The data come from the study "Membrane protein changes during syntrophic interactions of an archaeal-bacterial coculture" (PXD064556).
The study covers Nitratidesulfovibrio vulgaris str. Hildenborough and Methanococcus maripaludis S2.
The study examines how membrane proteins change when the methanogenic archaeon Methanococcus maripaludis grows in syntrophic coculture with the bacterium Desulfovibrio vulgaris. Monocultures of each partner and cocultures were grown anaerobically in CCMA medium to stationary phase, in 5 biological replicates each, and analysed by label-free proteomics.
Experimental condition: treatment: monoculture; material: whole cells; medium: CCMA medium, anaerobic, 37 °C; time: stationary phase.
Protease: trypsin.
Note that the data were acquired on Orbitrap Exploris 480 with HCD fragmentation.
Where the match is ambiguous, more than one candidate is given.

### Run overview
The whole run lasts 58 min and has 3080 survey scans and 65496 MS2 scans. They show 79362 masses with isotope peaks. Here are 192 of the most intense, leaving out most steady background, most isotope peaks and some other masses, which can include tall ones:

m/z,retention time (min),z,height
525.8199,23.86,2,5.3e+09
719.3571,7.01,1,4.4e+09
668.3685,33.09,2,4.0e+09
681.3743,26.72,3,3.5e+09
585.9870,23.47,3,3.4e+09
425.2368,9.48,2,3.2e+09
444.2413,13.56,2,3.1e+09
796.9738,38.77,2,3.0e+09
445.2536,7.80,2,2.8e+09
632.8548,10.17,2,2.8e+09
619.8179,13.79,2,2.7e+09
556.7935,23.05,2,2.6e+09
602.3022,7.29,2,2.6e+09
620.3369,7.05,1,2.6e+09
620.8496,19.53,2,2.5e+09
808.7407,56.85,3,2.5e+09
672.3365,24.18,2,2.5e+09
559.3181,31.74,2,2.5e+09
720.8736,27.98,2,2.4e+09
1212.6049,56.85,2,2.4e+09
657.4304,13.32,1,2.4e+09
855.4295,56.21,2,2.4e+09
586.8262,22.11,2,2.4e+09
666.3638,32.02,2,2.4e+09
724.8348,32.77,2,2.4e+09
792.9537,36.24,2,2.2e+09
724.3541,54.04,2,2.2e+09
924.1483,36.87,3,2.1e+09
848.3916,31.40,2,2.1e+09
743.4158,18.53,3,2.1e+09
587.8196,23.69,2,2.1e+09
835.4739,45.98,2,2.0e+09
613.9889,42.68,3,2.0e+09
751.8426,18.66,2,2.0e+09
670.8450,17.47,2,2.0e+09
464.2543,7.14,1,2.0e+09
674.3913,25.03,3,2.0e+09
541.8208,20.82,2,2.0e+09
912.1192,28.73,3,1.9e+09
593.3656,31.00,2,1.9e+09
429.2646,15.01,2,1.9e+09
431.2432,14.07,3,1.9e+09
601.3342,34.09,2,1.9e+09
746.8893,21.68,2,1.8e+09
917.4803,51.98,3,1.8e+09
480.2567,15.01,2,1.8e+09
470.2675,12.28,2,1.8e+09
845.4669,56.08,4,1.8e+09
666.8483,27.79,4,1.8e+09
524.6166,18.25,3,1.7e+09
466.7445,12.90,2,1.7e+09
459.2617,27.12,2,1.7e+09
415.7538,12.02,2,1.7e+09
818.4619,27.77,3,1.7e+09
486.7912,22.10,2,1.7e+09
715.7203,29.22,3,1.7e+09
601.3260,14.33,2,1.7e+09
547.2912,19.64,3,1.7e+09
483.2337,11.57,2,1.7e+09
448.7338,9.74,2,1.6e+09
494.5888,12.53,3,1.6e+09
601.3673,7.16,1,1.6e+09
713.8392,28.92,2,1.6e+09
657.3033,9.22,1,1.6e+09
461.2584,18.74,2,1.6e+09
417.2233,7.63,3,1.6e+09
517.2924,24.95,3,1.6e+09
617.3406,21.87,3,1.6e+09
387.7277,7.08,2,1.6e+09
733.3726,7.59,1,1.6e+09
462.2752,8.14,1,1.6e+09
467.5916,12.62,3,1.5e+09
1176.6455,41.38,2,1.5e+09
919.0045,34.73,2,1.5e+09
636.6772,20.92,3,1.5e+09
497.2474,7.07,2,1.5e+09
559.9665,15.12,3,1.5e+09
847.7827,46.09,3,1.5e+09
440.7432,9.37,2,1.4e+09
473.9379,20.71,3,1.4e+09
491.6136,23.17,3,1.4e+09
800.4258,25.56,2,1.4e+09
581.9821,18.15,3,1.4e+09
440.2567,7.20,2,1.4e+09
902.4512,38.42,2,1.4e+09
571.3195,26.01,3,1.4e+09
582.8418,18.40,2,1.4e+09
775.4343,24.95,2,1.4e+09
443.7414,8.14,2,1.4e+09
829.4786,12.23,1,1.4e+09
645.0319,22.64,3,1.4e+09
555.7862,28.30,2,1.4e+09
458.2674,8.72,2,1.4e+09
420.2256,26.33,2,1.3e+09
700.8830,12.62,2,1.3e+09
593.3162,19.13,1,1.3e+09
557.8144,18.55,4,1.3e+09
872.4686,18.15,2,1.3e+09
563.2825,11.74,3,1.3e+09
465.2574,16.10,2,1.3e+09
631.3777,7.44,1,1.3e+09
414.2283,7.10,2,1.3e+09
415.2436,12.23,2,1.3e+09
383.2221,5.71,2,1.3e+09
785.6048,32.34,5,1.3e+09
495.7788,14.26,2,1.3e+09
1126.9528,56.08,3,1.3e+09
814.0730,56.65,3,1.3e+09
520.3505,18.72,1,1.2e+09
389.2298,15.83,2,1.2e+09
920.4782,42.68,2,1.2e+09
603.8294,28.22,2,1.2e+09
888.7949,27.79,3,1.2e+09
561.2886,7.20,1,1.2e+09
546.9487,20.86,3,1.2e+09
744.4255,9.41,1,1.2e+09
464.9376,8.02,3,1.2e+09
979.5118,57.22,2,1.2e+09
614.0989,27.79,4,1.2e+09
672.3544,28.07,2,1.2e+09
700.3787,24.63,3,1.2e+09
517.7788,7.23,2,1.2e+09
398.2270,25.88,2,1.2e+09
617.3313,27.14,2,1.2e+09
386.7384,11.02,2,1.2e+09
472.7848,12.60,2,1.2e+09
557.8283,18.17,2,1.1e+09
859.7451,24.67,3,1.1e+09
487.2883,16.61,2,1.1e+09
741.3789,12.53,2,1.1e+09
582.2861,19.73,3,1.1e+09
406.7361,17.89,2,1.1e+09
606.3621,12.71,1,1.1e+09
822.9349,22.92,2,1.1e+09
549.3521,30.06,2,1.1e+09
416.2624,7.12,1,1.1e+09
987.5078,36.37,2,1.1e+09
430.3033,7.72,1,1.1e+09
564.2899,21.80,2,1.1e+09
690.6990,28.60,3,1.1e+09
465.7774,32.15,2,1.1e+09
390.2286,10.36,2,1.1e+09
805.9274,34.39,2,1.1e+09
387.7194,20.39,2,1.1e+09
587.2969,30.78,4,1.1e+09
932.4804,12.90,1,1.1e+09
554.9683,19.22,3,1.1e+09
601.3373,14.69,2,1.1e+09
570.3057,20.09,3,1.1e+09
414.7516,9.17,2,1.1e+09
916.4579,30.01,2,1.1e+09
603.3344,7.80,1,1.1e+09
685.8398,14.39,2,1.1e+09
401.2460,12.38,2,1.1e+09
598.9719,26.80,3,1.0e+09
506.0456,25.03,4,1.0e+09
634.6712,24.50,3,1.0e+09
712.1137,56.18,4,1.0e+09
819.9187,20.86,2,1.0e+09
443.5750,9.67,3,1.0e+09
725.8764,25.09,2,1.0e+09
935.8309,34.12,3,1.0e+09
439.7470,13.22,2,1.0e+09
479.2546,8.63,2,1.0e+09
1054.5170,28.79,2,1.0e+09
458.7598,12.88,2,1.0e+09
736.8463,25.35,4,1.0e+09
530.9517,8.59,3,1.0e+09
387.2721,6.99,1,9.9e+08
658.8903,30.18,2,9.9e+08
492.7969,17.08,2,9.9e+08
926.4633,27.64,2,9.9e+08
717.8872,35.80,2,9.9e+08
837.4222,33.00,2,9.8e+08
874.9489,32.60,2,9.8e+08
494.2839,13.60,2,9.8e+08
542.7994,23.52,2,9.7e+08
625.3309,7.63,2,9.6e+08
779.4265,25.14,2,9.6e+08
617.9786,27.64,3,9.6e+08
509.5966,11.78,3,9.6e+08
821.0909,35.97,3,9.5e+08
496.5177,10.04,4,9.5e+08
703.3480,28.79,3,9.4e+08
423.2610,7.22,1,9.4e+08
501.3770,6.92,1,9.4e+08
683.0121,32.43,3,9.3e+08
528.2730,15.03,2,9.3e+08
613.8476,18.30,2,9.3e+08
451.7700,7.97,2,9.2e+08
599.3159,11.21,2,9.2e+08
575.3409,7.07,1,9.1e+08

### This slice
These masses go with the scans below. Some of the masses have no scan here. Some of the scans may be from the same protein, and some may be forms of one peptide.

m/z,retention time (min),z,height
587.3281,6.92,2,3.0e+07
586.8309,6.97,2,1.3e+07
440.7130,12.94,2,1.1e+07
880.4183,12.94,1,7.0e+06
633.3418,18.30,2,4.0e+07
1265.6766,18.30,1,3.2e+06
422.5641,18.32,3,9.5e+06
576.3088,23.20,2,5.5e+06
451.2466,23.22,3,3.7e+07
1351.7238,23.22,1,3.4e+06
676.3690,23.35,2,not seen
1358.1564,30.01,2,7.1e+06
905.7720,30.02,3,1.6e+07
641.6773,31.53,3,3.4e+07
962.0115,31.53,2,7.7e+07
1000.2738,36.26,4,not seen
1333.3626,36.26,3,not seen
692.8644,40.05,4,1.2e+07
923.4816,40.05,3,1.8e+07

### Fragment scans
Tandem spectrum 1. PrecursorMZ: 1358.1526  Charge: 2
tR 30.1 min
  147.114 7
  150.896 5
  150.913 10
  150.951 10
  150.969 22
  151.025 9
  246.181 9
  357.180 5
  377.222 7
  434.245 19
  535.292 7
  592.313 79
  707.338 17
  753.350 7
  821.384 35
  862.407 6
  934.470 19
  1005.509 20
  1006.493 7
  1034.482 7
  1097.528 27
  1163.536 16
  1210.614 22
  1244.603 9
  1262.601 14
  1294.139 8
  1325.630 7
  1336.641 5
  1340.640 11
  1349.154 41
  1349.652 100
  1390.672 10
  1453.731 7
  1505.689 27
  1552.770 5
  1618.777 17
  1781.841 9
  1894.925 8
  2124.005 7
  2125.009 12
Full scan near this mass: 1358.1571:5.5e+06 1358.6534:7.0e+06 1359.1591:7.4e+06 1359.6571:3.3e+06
Plausible peptides: {"EVQFSDRTAEVQDIYINDGTGMVK": "50%", "EVQFSDRTAEVQDIYLNDGTGMVK": "50%"}
These differ only by I and L, which have the same mass.
From: Replication protein A (rpa, Q6LYF9)
Peak assignments under the best match: y1+ (147.11); y2+ (246.18); y3+ (377.22); y4+ (434.25); y5+ (535.29); y6+ (592.31); y7+ (707.34); y8+ (821.38); y9+ (934.47); y10+ (1097.53); y11+ (1210.61); y12+ (1325.63); y14+ (1552.77); y18++ (1005.51); y19+ (2125.01); b3+ (357.18); b7+ (862.41); b9+ (1034.48); b10+ (1163.54); b11+ (1262.60); b12+ (1390.67); b13+ (1505.69); b13++ (753.35); b14+ (1618.78); b15+ (1781.84); b16+ (1894.93); b18+ (2124.01); b11-H2O+ (1244.60); a9+ (1006.49); precursor-H2O++ (1349.15); precursor-NH3++ (1349.65)

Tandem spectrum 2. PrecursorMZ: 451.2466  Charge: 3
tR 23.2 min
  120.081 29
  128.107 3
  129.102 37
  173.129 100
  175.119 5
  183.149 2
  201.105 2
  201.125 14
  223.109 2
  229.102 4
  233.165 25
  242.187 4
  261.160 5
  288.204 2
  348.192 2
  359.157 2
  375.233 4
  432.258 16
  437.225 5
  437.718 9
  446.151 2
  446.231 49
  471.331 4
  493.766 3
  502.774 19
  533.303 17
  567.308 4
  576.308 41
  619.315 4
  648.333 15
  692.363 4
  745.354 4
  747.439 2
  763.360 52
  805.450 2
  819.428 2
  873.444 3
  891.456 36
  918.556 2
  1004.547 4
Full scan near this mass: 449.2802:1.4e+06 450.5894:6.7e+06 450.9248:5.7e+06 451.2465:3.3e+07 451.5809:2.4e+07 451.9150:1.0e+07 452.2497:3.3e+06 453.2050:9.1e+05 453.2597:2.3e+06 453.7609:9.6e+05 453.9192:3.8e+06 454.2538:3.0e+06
Plausible peptides: {"SLFLKDDTGSIR": "99%"}
From: Replication protein A (rpa, Q6LYF9)
Peak assignments: y1+ (175.12); y2+ (288.20); y3+ (375.23); y4+ (432.26); y5+ (533.30); y6+ (648.33); y7+ (763.36); y8+ (891.46); y8++ (446.23); y9+ (1004.55); y9++ (502.77); y10++ (576.31); b2+ (201.13); b3+ (348.19); b7+ (819.43); y7-H2O+ (745.35); y8-H2O+ (873.44); y8-H2O++ (437.23); y8-NH3++ (437.72); y9-H2O++ (493.77); y10-H2O++ (567.31); a2+ (173.13); LF-CO internal (233.17); LK internal (242.19); LF internal (261.16); KDD internal (359.16); Imm-F (120.08)

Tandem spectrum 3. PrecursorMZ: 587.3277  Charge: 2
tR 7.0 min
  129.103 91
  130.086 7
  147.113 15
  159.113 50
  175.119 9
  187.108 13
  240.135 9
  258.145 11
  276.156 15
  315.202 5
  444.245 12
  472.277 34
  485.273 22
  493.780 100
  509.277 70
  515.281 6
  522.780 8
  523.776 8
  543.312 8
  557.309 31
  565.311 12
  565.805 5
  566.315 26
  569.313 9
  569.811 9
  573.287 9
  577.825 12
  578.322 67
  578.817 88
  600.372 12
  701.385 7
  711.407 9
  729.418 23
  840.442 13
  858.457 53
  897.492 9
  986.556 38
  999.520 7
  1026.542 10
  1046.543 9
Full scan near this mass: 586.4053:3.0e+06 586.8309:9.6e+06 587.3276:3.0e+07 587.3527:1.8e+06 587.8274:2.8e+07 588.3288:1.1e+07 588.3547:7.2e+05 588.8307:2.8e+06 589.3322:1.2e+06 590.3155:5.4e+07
Plausible peptides: {"SVKEEKPVEK selected as M+1": "90%"}
From: Replication protein A (rpa, Q6LYF9)
Peak assignments: y1+ (147.11); y2+ (276.16); y4+ (472.28); y5+ (600.37); y6+ (729.42); y7+ (858.46); y8+ (986.56); y8++ (493.78); y9++ (543.31); b2+ (187.11); b3+ (315.20); b4+ (444.25); b5+ (573.29); b6+ (701.39); b9+ (1026.54); y1-H2O+ (129.10); y1-NH3+ (130.09); y2-H2O+ (258.15); y6-H2O+ (711.41); y7-H2O+ (840.44); y8-NH3++ (485.27); a2+ (159.11); precursor-H2O++ (577.83); precursor-NH3++ (578.32); KEEK internal (515.28)

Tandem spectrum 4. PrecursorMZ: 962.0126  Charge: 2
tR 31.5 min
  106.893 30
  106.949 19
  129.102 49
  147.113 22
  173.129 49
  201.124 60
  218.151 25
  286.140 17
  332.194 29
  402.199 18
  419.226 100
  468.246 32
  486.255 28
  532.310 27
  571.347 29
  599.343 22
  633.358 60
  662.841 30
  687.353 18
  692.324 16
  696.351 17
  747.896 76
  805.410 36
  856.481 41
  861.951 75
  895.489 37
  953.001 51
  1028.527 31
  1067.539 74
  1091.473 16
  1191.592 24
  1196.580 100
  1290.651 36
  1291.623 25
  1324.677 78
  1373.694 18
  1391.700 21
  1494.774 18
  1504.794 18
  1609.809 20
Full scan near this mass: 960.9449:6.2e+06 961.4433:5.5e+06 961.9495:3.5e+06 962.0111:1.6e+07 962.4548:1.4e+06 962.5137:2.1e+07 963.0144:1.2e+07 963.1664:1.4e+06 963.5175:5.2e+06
Plausible peptides: {"SILDGLKEGDYVTISNAK": "99%"}
From: Replication protein A (rpa, Q6LYF9)
Peak assignments: y1+ (147.11); y2+ (218.15); y3+ (332.19); y4+ (419.23); y5+ (532.31); y6+ (633.36); y8+ (895.49); y10+ (1067.54); y11+ (1196.58); y12+ (1324.68); y12++ (662.84); y14+ (1494.77); y14++ (747.90); y15+ (1609.81); y15++ (805.41); y16++ (861.95); b2+ (201.12); b5+ (486.26); b6+ (599.34); b8+ (856.48); b10+ (1028.53); b11+ (1191.59); b12+ (1290.65); b13+ (1391.70); b13++ (696.35); b14+ (1504.79); y1-H2O+ (129.10); y4-NH3+ (402.20); b5-H2O+ (468.25); b13-H2O+ (1373.69); b13-H2O++ (687.35); a2+ (173.13); a6+ (571.35); precursor-H2O++ (953.00); LDG internal (286.14)

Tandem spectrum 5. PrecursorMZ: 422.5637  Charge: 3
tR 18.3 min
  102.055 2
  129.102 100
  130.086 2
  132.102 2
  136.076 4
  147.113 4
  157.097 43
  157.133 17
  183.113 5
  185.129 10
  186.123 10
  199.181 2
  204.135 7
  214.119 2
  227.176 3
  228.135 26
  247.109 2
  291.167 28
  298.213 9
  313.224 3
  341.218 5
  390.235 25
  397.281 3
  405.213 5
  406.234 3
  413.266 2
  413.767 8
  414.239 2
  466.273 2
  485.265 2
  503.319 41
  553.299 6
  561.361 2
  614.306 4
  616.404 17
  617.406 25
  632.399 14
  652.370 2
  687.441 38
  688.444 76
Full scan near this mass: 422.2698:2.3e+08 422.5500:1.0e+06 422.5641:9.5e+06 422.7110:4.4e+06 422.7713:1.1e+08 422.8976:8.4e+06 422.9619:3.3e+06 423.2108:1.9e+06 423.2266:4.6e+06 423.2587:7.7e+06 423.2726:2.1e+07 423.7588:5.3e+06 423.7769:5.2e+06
Plausible peptides: {"KGDIAEVSGYVK": "90%"}
From: Replication protein A (rpa, Q6LYF9)
Peak assignments: y1+ (147.11); y4+ (466.27); y5+ (553.30); y6+ (652.37); b2+ (186.12); b4+ (414.24); b5+ (485.27); b6+ (614.31); y1-H2O+ (129.10); y1-NH3+ (130.09); Imm-E (102.06); Imm-Y (136.08)
Probable co-eluting peptide: GVAIIVSGK, 2+, precursor 422.27. Ions: b2+ (157.10); y2+ (204.14); b3+ (228.14); y3+ (291.17); b4+ (341.22); y4+ (390.24); y5+ (503.32); y6+ (616.40); y7+ (687.44)

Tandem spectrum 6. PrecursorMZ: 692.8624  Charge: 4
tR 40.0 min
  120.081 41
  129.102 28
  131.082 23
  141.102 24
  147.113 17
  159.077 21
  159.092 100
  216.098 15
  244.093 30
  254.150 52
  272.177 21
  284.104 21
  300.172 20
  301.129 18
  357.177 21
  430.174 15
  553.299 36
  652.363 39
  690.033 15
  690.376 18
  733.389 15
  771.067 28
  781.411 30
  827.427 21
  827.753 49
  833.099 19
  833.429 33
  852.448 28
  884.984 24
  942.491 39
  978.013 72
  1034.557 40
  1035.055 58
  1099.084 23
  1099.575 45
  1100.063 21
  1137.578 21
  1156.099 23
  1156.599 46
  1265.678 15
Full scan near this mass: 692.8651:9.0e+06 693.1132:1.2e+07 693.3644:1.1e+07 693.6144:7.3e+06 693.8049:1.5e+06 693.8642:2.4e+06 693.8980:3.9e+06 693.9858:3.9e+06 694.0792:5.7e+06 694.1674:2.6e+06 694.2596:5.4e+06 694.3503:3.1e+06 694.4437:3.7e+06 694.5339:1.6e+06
Relative to scan 5, the neutral mass is about 1502.75 Da heavier. The peaks in common include that scan's y1+, y5+ and y6+.
Plausible peptides: {"GTLWNELADFEVKKGDIAEVSGYVK": "99%"}
From: Replication protein A (rpa, Q6LYF9)
Peak assignments: y1+ (147.11); y5+ (553.30); y6+ (652.36); y7+ (781.41); y8+ (852.45); y11+ (1137.58); y12+ (1265.68); y16++ (884.98); y17++ (942.49); y18++ (978.01); y19++ (1034.56); y19+++ (690.03); y20++ (1099.08); y21++ (1156.10); y21+++ (771.07); y22+++ (833.10); b2+ (159.08); y1-H2O+ (129.10); b3-H2O+ (254.15); b20-H2O++ (1099.58); b20-NH3++ (1100.06); a2+ (131.08); NE-CO internal (216.10); NE internal (244.09); LW-CO internal (272.18); LW internal (300.17); WN internal (301.13); NEL internal (357.18); WNE internal (430.17); Imm-F (120.08); Imm-W (159.09); y22+++ iso1 (833.43); y19++ iso1 (1035.06); y21++ iso1 (1156.60)

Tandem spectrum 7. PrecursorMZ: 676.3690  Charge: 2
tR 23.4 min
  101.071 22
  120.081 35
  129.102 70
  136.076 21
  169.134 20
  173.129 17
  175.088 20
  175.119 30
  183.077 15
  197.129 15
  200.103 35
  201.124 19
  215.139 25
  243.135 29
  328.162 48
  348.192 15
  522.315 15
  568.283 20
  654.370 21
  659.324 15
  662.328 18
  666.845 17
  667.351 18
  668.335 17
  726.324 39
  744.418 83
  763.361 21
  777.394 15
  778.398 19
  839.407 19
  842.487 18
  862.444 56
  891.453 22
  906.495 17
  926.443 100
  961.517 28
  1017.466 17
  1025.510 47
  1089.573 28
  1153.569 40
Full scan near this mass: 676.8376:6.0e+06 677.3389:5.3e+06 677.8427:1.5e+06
The same neutral mass as scan 2, in a different charge state and at about the same time. Recurring here: that scan's b2+, b3+, y1+, y7+ and y8+.
Plausible peptides: {"SLFLKDDTGSIR": "90%"}
From: Replication protein A (rpa, Q6LYF9)
Peak assignments: y1+ (175.12); y7+ (763.36); y8+ (891.45); b2+ (201.12); b3+ (348.19); a2+ (173.13); Imm-F (120.08)

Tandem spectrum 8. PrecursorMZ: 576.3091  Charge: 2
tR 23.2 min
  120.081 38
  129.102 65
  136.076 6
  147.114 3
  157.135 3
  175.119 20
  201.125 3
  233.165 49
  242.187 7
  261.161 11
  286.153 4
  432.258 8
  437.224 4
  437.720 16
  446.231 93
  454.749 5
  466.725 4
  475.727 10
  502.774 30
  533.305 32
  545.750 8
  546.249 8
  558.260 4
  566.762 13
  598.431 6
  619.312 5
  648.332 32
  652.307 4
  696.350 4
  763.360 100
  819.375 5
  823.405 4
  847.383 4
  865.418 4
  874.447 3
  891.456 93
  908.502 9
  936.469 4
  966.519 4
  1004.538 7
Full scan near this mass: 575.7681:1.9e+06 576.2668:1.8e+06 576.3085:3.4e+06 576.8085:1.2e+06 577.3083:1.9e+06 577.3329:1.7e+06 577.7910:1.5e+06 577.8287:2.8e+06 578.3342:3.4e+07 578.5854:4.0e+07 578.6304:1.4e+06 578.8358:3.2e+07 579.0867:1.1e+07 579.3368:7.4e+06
Compared with scan 2, this peptide measures about 200.11 Da lighter. The two peak together, so the shorter may have broken off the longer in the ion source. Recurring here: scan 2's y4+, y5+, y6+, y7+, y8+, y8++, y9+ and y9++. Shifted by that mass: scan 2's b7+ to 619.31 (b5+ here).
Plausible peptides: {"FLKDDTGSIR": "99%"}
From: Replication protein A (rpa, Q6LYF9)
Peak assignments: y1+ (175.12); y4+ (432.26); y5+ (533.31); y6+ (648.33); y7+ (763.36); y8+ (891.46); y8++ (446.23); y9+ (1004.54); y9++ (502.77); b2+ (261.16); b5+ (619.31); y8-H2O++ (437.22); y8-NH3++ (437.72); b8-NH3+ (847.38); a2+ (233.17); SI internal (201.13); LK internal (242.19); Imm-F (120.08)

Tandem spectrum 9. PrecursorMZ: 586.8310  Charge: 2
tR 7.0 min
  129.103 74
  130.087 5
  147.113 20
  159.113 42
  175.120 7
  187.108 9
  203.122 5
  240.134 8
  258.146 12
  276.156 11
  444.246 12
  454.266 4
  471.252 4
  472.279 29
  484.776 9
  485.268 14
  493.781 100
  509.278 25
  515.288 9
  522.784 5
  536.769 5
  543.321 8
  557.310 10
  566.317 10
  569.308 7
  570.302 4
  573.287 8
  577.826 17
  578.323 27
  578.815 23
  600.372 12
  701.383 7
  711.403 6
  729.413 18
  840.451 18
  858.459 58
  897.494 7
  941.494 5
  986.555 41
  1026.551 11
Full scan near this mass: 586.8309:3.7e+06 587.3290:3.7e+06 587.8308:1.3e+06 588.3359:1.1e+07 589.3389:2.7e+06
Plausible peptides: {"SVKEEKPVEK": "99%"}
From: Replication protein A (rpa, Q6LYF9)
Peak assignments: y1+ (147.11); y2+ (276.16); y4+ (472.28); y5+ (600.37); y6+ (729.41); y7+ (858.46); y8+ (986.56); y8++ (493.78); y9++ (543.32); b2+ (187.11); b4+ (444.25); b5+ (573.29); b6+ (701.38); b9+ (1026.55); y1-H2O+ (129.10); y1-NH3+ (130.09); y2-H2O+ (258.15); y4-H2O+ (454.27); y6-H2O+ (711.40); y7-H2O+ (840.45); y8-H2O++ (484.78); y8-NH3++ (485.27); a2+ (159.11); precursor-H2O++ (577.83); precursor-NH3++ (578.32)

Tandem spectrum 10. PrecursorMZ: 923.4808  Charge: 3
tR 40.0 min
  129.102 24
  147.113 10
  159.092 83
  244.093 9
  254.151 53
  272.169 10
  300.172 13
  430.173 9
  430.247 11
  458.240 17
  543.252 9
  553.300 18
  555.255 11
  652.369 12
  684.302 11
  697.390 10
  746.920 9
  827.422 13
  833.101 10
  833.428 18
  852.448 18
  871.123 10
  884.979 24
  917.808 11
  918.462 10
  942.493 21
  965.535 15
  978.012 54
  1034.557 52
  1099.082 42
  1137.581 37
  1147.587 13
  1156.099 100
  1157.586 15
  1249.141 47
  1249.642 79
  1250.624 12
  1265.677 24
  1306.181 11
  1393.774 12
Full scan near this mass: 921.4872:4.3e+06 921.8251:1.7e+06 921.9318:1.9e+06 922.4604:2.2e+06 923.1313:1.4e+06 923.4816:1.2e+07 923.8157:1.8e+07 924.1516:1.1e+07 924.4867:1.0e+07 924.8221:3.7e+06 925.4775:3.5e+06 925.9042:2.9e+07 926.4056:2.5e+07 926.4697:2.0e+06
Same neutral mass as scan 6, at another charge and at about the same time. Shared peaks include that scan's y11+, y12+, y16++, y17++, y18++, y19++, y20++ and y21++.
Plausible peptides: {"GTLWNELADFEVKKGDIAEVSGYVK": "99%"}
From: Replication protein A (rpa, Q6LYF9)
Peak assignments: y1+ (147.11); y5+ (553.30); y6+ (652.37); y8+ (852.45); y9+ (965.54); y11+ (1137.58); y12+ (1265.68); y13+ (1393.77); y13++ (697.39); y14++ (746.92); y16++ (884.98); y17++ (942.49); y18++ (978.01); y19++ (1034.56); y20++ (1099.08); y21++ (1156.10); y22++ (1249.14); b4+ (458.24); y1-H2O+ (129.10); y21-NH3++ (1147.59); b3-H2O+ (254.15); b5-NH3+ (555.26); b6-NH3+ (684.30); a4+ (430.25); precursor-NH3+++ (917.81); NE internal (244.09); LW internal (300.17); WNE internal (430.17); Imm-W (159.09); y22++ iso1 (1249.64)

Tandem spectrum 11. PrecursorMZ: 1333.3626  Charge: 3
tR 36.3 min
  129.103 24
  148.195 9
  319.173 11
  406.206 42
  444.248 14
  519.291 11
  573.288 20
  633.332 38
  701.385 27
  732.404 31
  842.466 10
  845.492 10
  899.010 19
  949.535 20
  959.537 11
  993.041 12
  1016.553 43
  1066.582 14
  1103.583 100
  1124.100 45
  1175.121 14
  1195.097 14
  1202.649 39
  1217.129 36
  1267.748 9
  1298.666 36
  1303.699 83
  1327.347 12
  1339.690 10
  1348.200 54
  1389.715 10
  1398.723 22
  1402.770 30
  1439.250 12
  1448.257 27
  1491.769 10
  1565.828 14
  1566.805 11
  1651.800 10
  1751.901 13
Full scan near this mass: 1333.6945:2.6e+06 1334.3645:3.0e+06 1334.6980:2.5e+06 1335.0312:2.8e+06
Against scan 9, the neutral mass is about 2825.42 Da heavier. The peaks in common include scan 9's b4+, b5+ and b6+.
Plausible peptides: {"SVKEEKPVEKLSISELTSFDGEYVTVSGNIVNISGSR": "99%"}
From: Replication protein A (rpa, Q6LYF9)
Peak assignments: y3+ (319.17); y4+ (406.21); y5+ (519.29); y6+ (633.33); y7+ (732.40); y8+ (845.49); y9+ (959.54); y10+ (1016.55); y11+ (1103.58); y12+ (1202.65); y13+ (1303.70); y14+ (1402.77); y15+ (1565.83); y17+ (1751.90); b4+ (444.25); b5+ (573.29); b6+ (701.39); b11+ (1267.75); b15++ (842.47); b16++ (899.01); b17++ (949.54); b18++ (993.04); b19++ (1066.58); b20++ (1124.10); b22++ (1217.13); b23++ (1298.67); b24++ (1348.20); b25++ (1398.72); b26++ (1448.26); b27++ (1491.77); b24-NH3++ (1339.69); b25-H2O++ (1389.72); b26-H2O++ (1439.25); precursor-H2O+++ (1327.35)

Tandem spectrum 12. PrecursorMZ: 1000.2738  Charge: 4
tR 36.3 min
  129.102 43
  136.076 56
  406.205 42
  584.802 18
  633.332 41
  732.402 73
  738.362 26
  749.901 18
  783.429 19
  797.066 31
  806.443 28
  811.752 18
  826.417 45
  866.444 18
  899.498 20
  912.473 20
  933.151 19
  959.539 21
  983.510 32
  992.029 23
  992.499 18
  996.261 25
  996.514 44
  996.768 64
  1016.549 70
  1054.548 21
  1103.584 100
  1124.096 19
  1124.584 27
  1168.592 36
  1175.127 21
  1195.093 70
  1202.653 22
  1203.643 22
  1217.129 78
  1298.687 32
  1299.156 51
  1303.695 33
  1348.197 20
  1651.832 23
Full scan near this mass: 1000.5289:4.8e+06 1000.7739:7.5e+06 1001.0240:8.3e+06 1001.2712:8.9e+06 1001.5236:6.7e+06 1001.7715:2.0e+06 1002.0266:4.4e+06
The same neutral mass as scan 11, at another charge and at about the same time. The peaks in common include that scan's y4+, y6+, y7+, y9+, y10+, y11+, y12+ and y13+.
Plausible peptides: {"SVKEEKPVEKLSISELTSFDGEYVTVSGNIVNISGSR": "90%"}
From: Replication protein A (rpa, Q6LYF9)
Peak assignments: y4+ (406.21); y6+ (633.33); y7+ (732.40); y9+ (959.54); y10+ (1016.55); y11+ (1103.58); y12+ (1202.65); y13+ (1303.70); y15++ (783.43); b20++ (1124.10); b22++ (1217.13); b22+++ (811.75); b24++ (1348.20); Imm-Y (136.08)

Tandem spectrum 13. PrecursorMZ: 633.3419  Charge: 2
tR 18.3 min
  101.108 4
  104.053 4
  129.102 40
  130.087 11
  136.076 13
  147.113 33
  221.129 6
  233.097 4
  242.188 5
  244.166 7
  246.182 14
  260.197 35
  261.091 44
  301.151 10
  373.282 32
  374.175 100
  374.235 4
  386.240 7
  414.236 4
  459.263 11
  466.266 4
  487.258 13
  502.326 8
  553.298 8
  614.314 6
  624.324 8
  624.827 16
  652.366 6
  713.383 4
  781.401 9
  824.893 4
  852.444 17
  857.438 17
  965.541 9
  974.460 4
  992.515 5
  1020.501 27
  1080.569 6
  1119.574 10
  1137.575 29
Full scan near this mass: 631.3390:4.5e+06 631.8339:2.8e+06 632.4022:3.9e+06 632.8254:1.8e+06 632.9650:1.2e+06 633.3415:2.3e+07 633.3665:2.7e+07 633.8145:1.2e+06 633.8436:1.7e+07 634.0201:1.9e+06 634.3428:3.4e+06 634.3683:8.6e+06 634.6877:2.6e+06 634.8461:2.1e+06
Same neutral mass as scan 5, in a different charge state and at about the same time. Shared peaks include that scan's b4+, b6+, y1+, y4+, y5+ and y6+.
Plausible peptides: {"KGDIAEVSGYVK": "99%"}
From: Replication protein A (rpa, Q6LYF9)
Peak assignments: y1+ (147.11); y2+ (246.18); y4+ (466.27); y5+ (553.30); y6+ (652.37); y7+ (781.40); y8+ (852.44); y9+ (965.54); y10+ (1080.57); y11+ (1137.58); b3+ (301.15); b4+ (414.24); b6+ (614.31); b7+ (713.38); b9+ (857.44); b10+ (1020.50); b11+ (1119.57); y1-H2O+ (129.10); y1-NH3+ (130.09); a1+ (101.11); a4+ (386.24); precursor-NH3++ (624.83); Imm-Y (136.08)

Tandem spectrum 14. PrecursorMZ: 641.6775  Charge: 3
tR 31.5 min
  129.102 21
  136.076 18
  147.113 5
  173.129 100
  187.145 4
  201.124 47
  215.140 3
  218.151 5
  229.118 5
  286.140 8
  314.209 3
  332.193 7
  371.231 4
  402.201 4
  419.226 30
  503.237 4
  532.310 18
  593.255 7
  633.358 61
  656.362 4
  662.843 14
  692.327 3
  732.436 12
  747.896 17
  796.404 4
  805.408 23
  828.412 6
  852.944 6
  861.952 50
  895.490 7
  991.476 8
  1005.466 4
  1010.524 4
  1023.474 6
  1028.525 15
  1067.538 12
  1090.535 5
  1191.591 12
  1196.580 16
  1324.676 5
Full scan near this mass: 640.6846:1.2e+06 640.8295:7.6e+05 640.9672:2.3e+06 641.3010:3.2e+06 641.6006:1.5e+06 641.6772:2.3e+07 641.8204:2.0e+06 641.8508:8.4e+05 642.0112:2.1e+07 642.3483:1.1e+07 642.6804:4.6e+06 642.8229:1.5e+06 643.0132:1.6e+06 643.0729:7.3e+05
Same neutral mass as scan 4, at another charge and at about the same time. Recurring here: that scan's y8+, y10+, y11+, y12+, y12++, y14++, y15++ and y16++.
Plausible peptides: {"SILDGLKEGDYVTISNAK": "99%"}
From: Replication protein A (rpa, Q6LYF9)
Peak assignments: y1+ (147.11); y2+ (218.15); y3+ (332.19); y4+ (419.23); y5+ (532.31); y6+ (633.36); y8+ (895.49); y9+ (1010.52); y10+ (1067.54); y11+ (1196.58); y12+ (1324.68); y12++ (662.84); y14++ (747.90); y15++ (805.41); y16++ (861.95); b2+ (201.12); b3+ (314.21); b10+ (1028.53); b11+ (1191.59); y1-H2O+ (129.10); y4-NH3+ (402.20); y16-H2O++ (852.94); a2+ (173.13); TI-CO internal (187.15); TI internal (215.14); LD internal (229.12); LDG internal (286.14); LKE internal (371.23); Imm-Y (136.08)

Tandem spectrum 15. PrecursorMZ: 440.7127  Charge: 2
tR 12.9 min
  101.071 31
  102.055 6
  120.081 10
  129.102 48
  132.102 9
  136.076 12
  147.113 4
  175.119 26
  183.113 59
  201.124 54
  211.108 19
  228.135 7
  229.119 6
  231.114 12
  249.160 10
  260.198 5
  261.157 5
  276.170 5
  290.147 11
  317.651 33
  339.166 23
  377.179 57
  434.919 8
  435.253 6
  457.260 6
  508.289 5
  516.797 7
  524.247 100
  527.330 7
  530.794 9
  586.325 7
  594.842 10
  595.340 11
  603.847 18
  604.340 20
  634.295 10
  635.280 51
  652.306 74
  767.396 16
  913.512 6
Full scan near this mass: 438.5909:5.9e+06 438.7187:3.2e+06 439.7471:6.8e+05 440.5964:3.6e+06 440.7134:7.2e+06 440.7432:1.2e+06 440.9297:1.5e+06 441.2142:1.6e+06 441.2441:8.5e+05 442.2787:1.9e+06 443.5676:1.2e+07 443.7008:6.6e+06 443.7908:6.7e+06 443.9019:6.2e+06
Plausible peptides: {"EVQFSDR": "99%"}
From: Replication protein A (rpa, Q6LYF9)
Peak assignments: y1+ (175.12); y2+ (290.15); y3+ (377.18); y4+ (524.25); y5+ (652.31); b2+ (229.12); y5-H2O+ (634.30); y5-NH3+ (635.28); y5-H2O++ (317.65); b2-H2O+ (211.11); b3-H2O+ (339.17); a1+ (102.06); a2+ (201.12); VQ internal (228.14); Imm-Q (101.07); Imm-F (120.08)

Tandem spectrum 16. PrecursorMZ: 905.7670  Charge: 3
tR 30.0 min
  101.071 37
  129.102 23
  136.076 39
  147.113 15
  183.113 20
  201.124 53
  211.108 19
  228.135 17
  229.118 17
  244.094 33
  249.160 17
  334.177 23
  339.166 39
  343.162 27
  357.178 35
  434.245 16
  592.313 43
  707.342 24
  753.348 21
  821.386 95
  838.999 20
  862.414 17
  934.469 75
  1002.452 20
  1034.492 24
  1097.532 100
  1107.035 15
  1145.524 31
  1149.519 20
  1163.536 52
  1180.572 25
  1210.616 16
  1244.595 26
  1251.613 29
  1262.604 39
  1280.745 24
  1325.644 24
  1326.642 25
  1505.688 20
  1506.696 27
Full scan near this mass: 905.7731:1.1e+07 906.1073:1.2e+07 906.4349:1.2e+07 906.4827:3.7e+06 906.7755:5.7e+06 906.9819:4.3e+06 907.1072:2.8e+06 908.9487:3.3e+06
Plausible peptides: {"EVQFSDRTAEVQDIYINDGTGMVK": "45%", "EVQFSDRTAEVQDIYLNDGTGMVK": "45%"}
These differ only by I and L, which have the same mass.
From: Replication protein A (rpa, Q6LYF9)
Peak assignments under the best match: y1+ (147.11); y4+ (434.25); y6+ (592.31); y7+ (707.34); y8+ (821.39); y9+ (934.47); y10+ (1097.53); y11+ (1210.62); y12+ (1325.64); b2+ (229.12); b3+ (357.18); b7+ (862.41); b9+ (1034.49); b10+ (1163.54); b11+ (1262.60); b13+ (1505.69); b13++ (753.35); y1-H2O+ (129.10); b2-H2O+ (211.11); b3-H2O+ (339.17); b10-H2O+ (1145.52); b11-H2O+ (1244.60); a2+ (201.12); VQ internal (228.14); QD internal (244.09); VQD internal (343.16); Imm-Q (101.07); Imm-Y (136.08); y12+ iso1 (1326.64); b13+ iso1 (1506.70)

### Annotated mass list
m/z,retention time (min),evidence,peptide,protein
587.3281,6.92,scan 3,SVKEEKPVEK selected as M+1,rpa
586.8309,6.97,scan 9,SVKEEKPVEK,rpa
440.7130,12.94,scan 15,EVQFSDR,rpa
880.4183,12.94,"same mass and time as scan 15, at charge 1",EVQFSDR,rpa
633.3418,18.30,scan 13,KGDIAEVSGYVK,rpa
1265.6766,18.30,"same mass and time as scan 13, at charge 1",KGDIAEVSGYVK,rpa
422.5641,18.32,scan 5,KGDIAEVSGYVK,rpa
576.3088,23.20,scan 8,FLKDDTGSIR,rpa
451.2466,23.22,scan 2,SLFLKDDTGSIR,rpa
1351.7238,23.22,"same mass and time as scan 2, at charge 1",SLFLKDDTGSIR,rpa
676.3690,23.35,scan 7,SLFLKDDTGSIR,rpa
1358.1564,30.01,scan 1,EVQFSDRTAEVQDIYINDGTGMVK (I or L uncertain),rpa
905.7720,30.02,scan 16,EVQFSDRTAEVQDIYINDGTGMVK (I or L uncertain),rpa
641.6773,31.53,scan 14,SILDGLKEGDYVTISNAK,rpa
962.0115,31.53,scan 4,SILDGLKEGDYVTISNAK,rpa
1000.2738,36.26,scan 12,SVKEEKPVEKLSISELTSFDGEYVTVSGNIVNISGSR,rpa
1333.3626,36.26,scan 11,SVKEEKPVEKLSISELTSFDGEYVTVSGNIVNISGSR,rpa
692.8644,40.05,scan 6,GTLWNELADFEVKKGDIAEVSGYVK,rpa
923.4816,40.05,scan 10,GTLWNELADFEVKKGDIAEVSGYVK,rpa

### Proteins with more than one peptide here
- Scans 1, 2, 3, 4, 5, 6, 7, 8, 9, 10, 11, 12, 13, 14, 15 and 16: 9 peptides of Replication protein A (rpa, Q6LYF9). These scans cover residues 212-248, 267-327 and 336-353 of its 642 residues.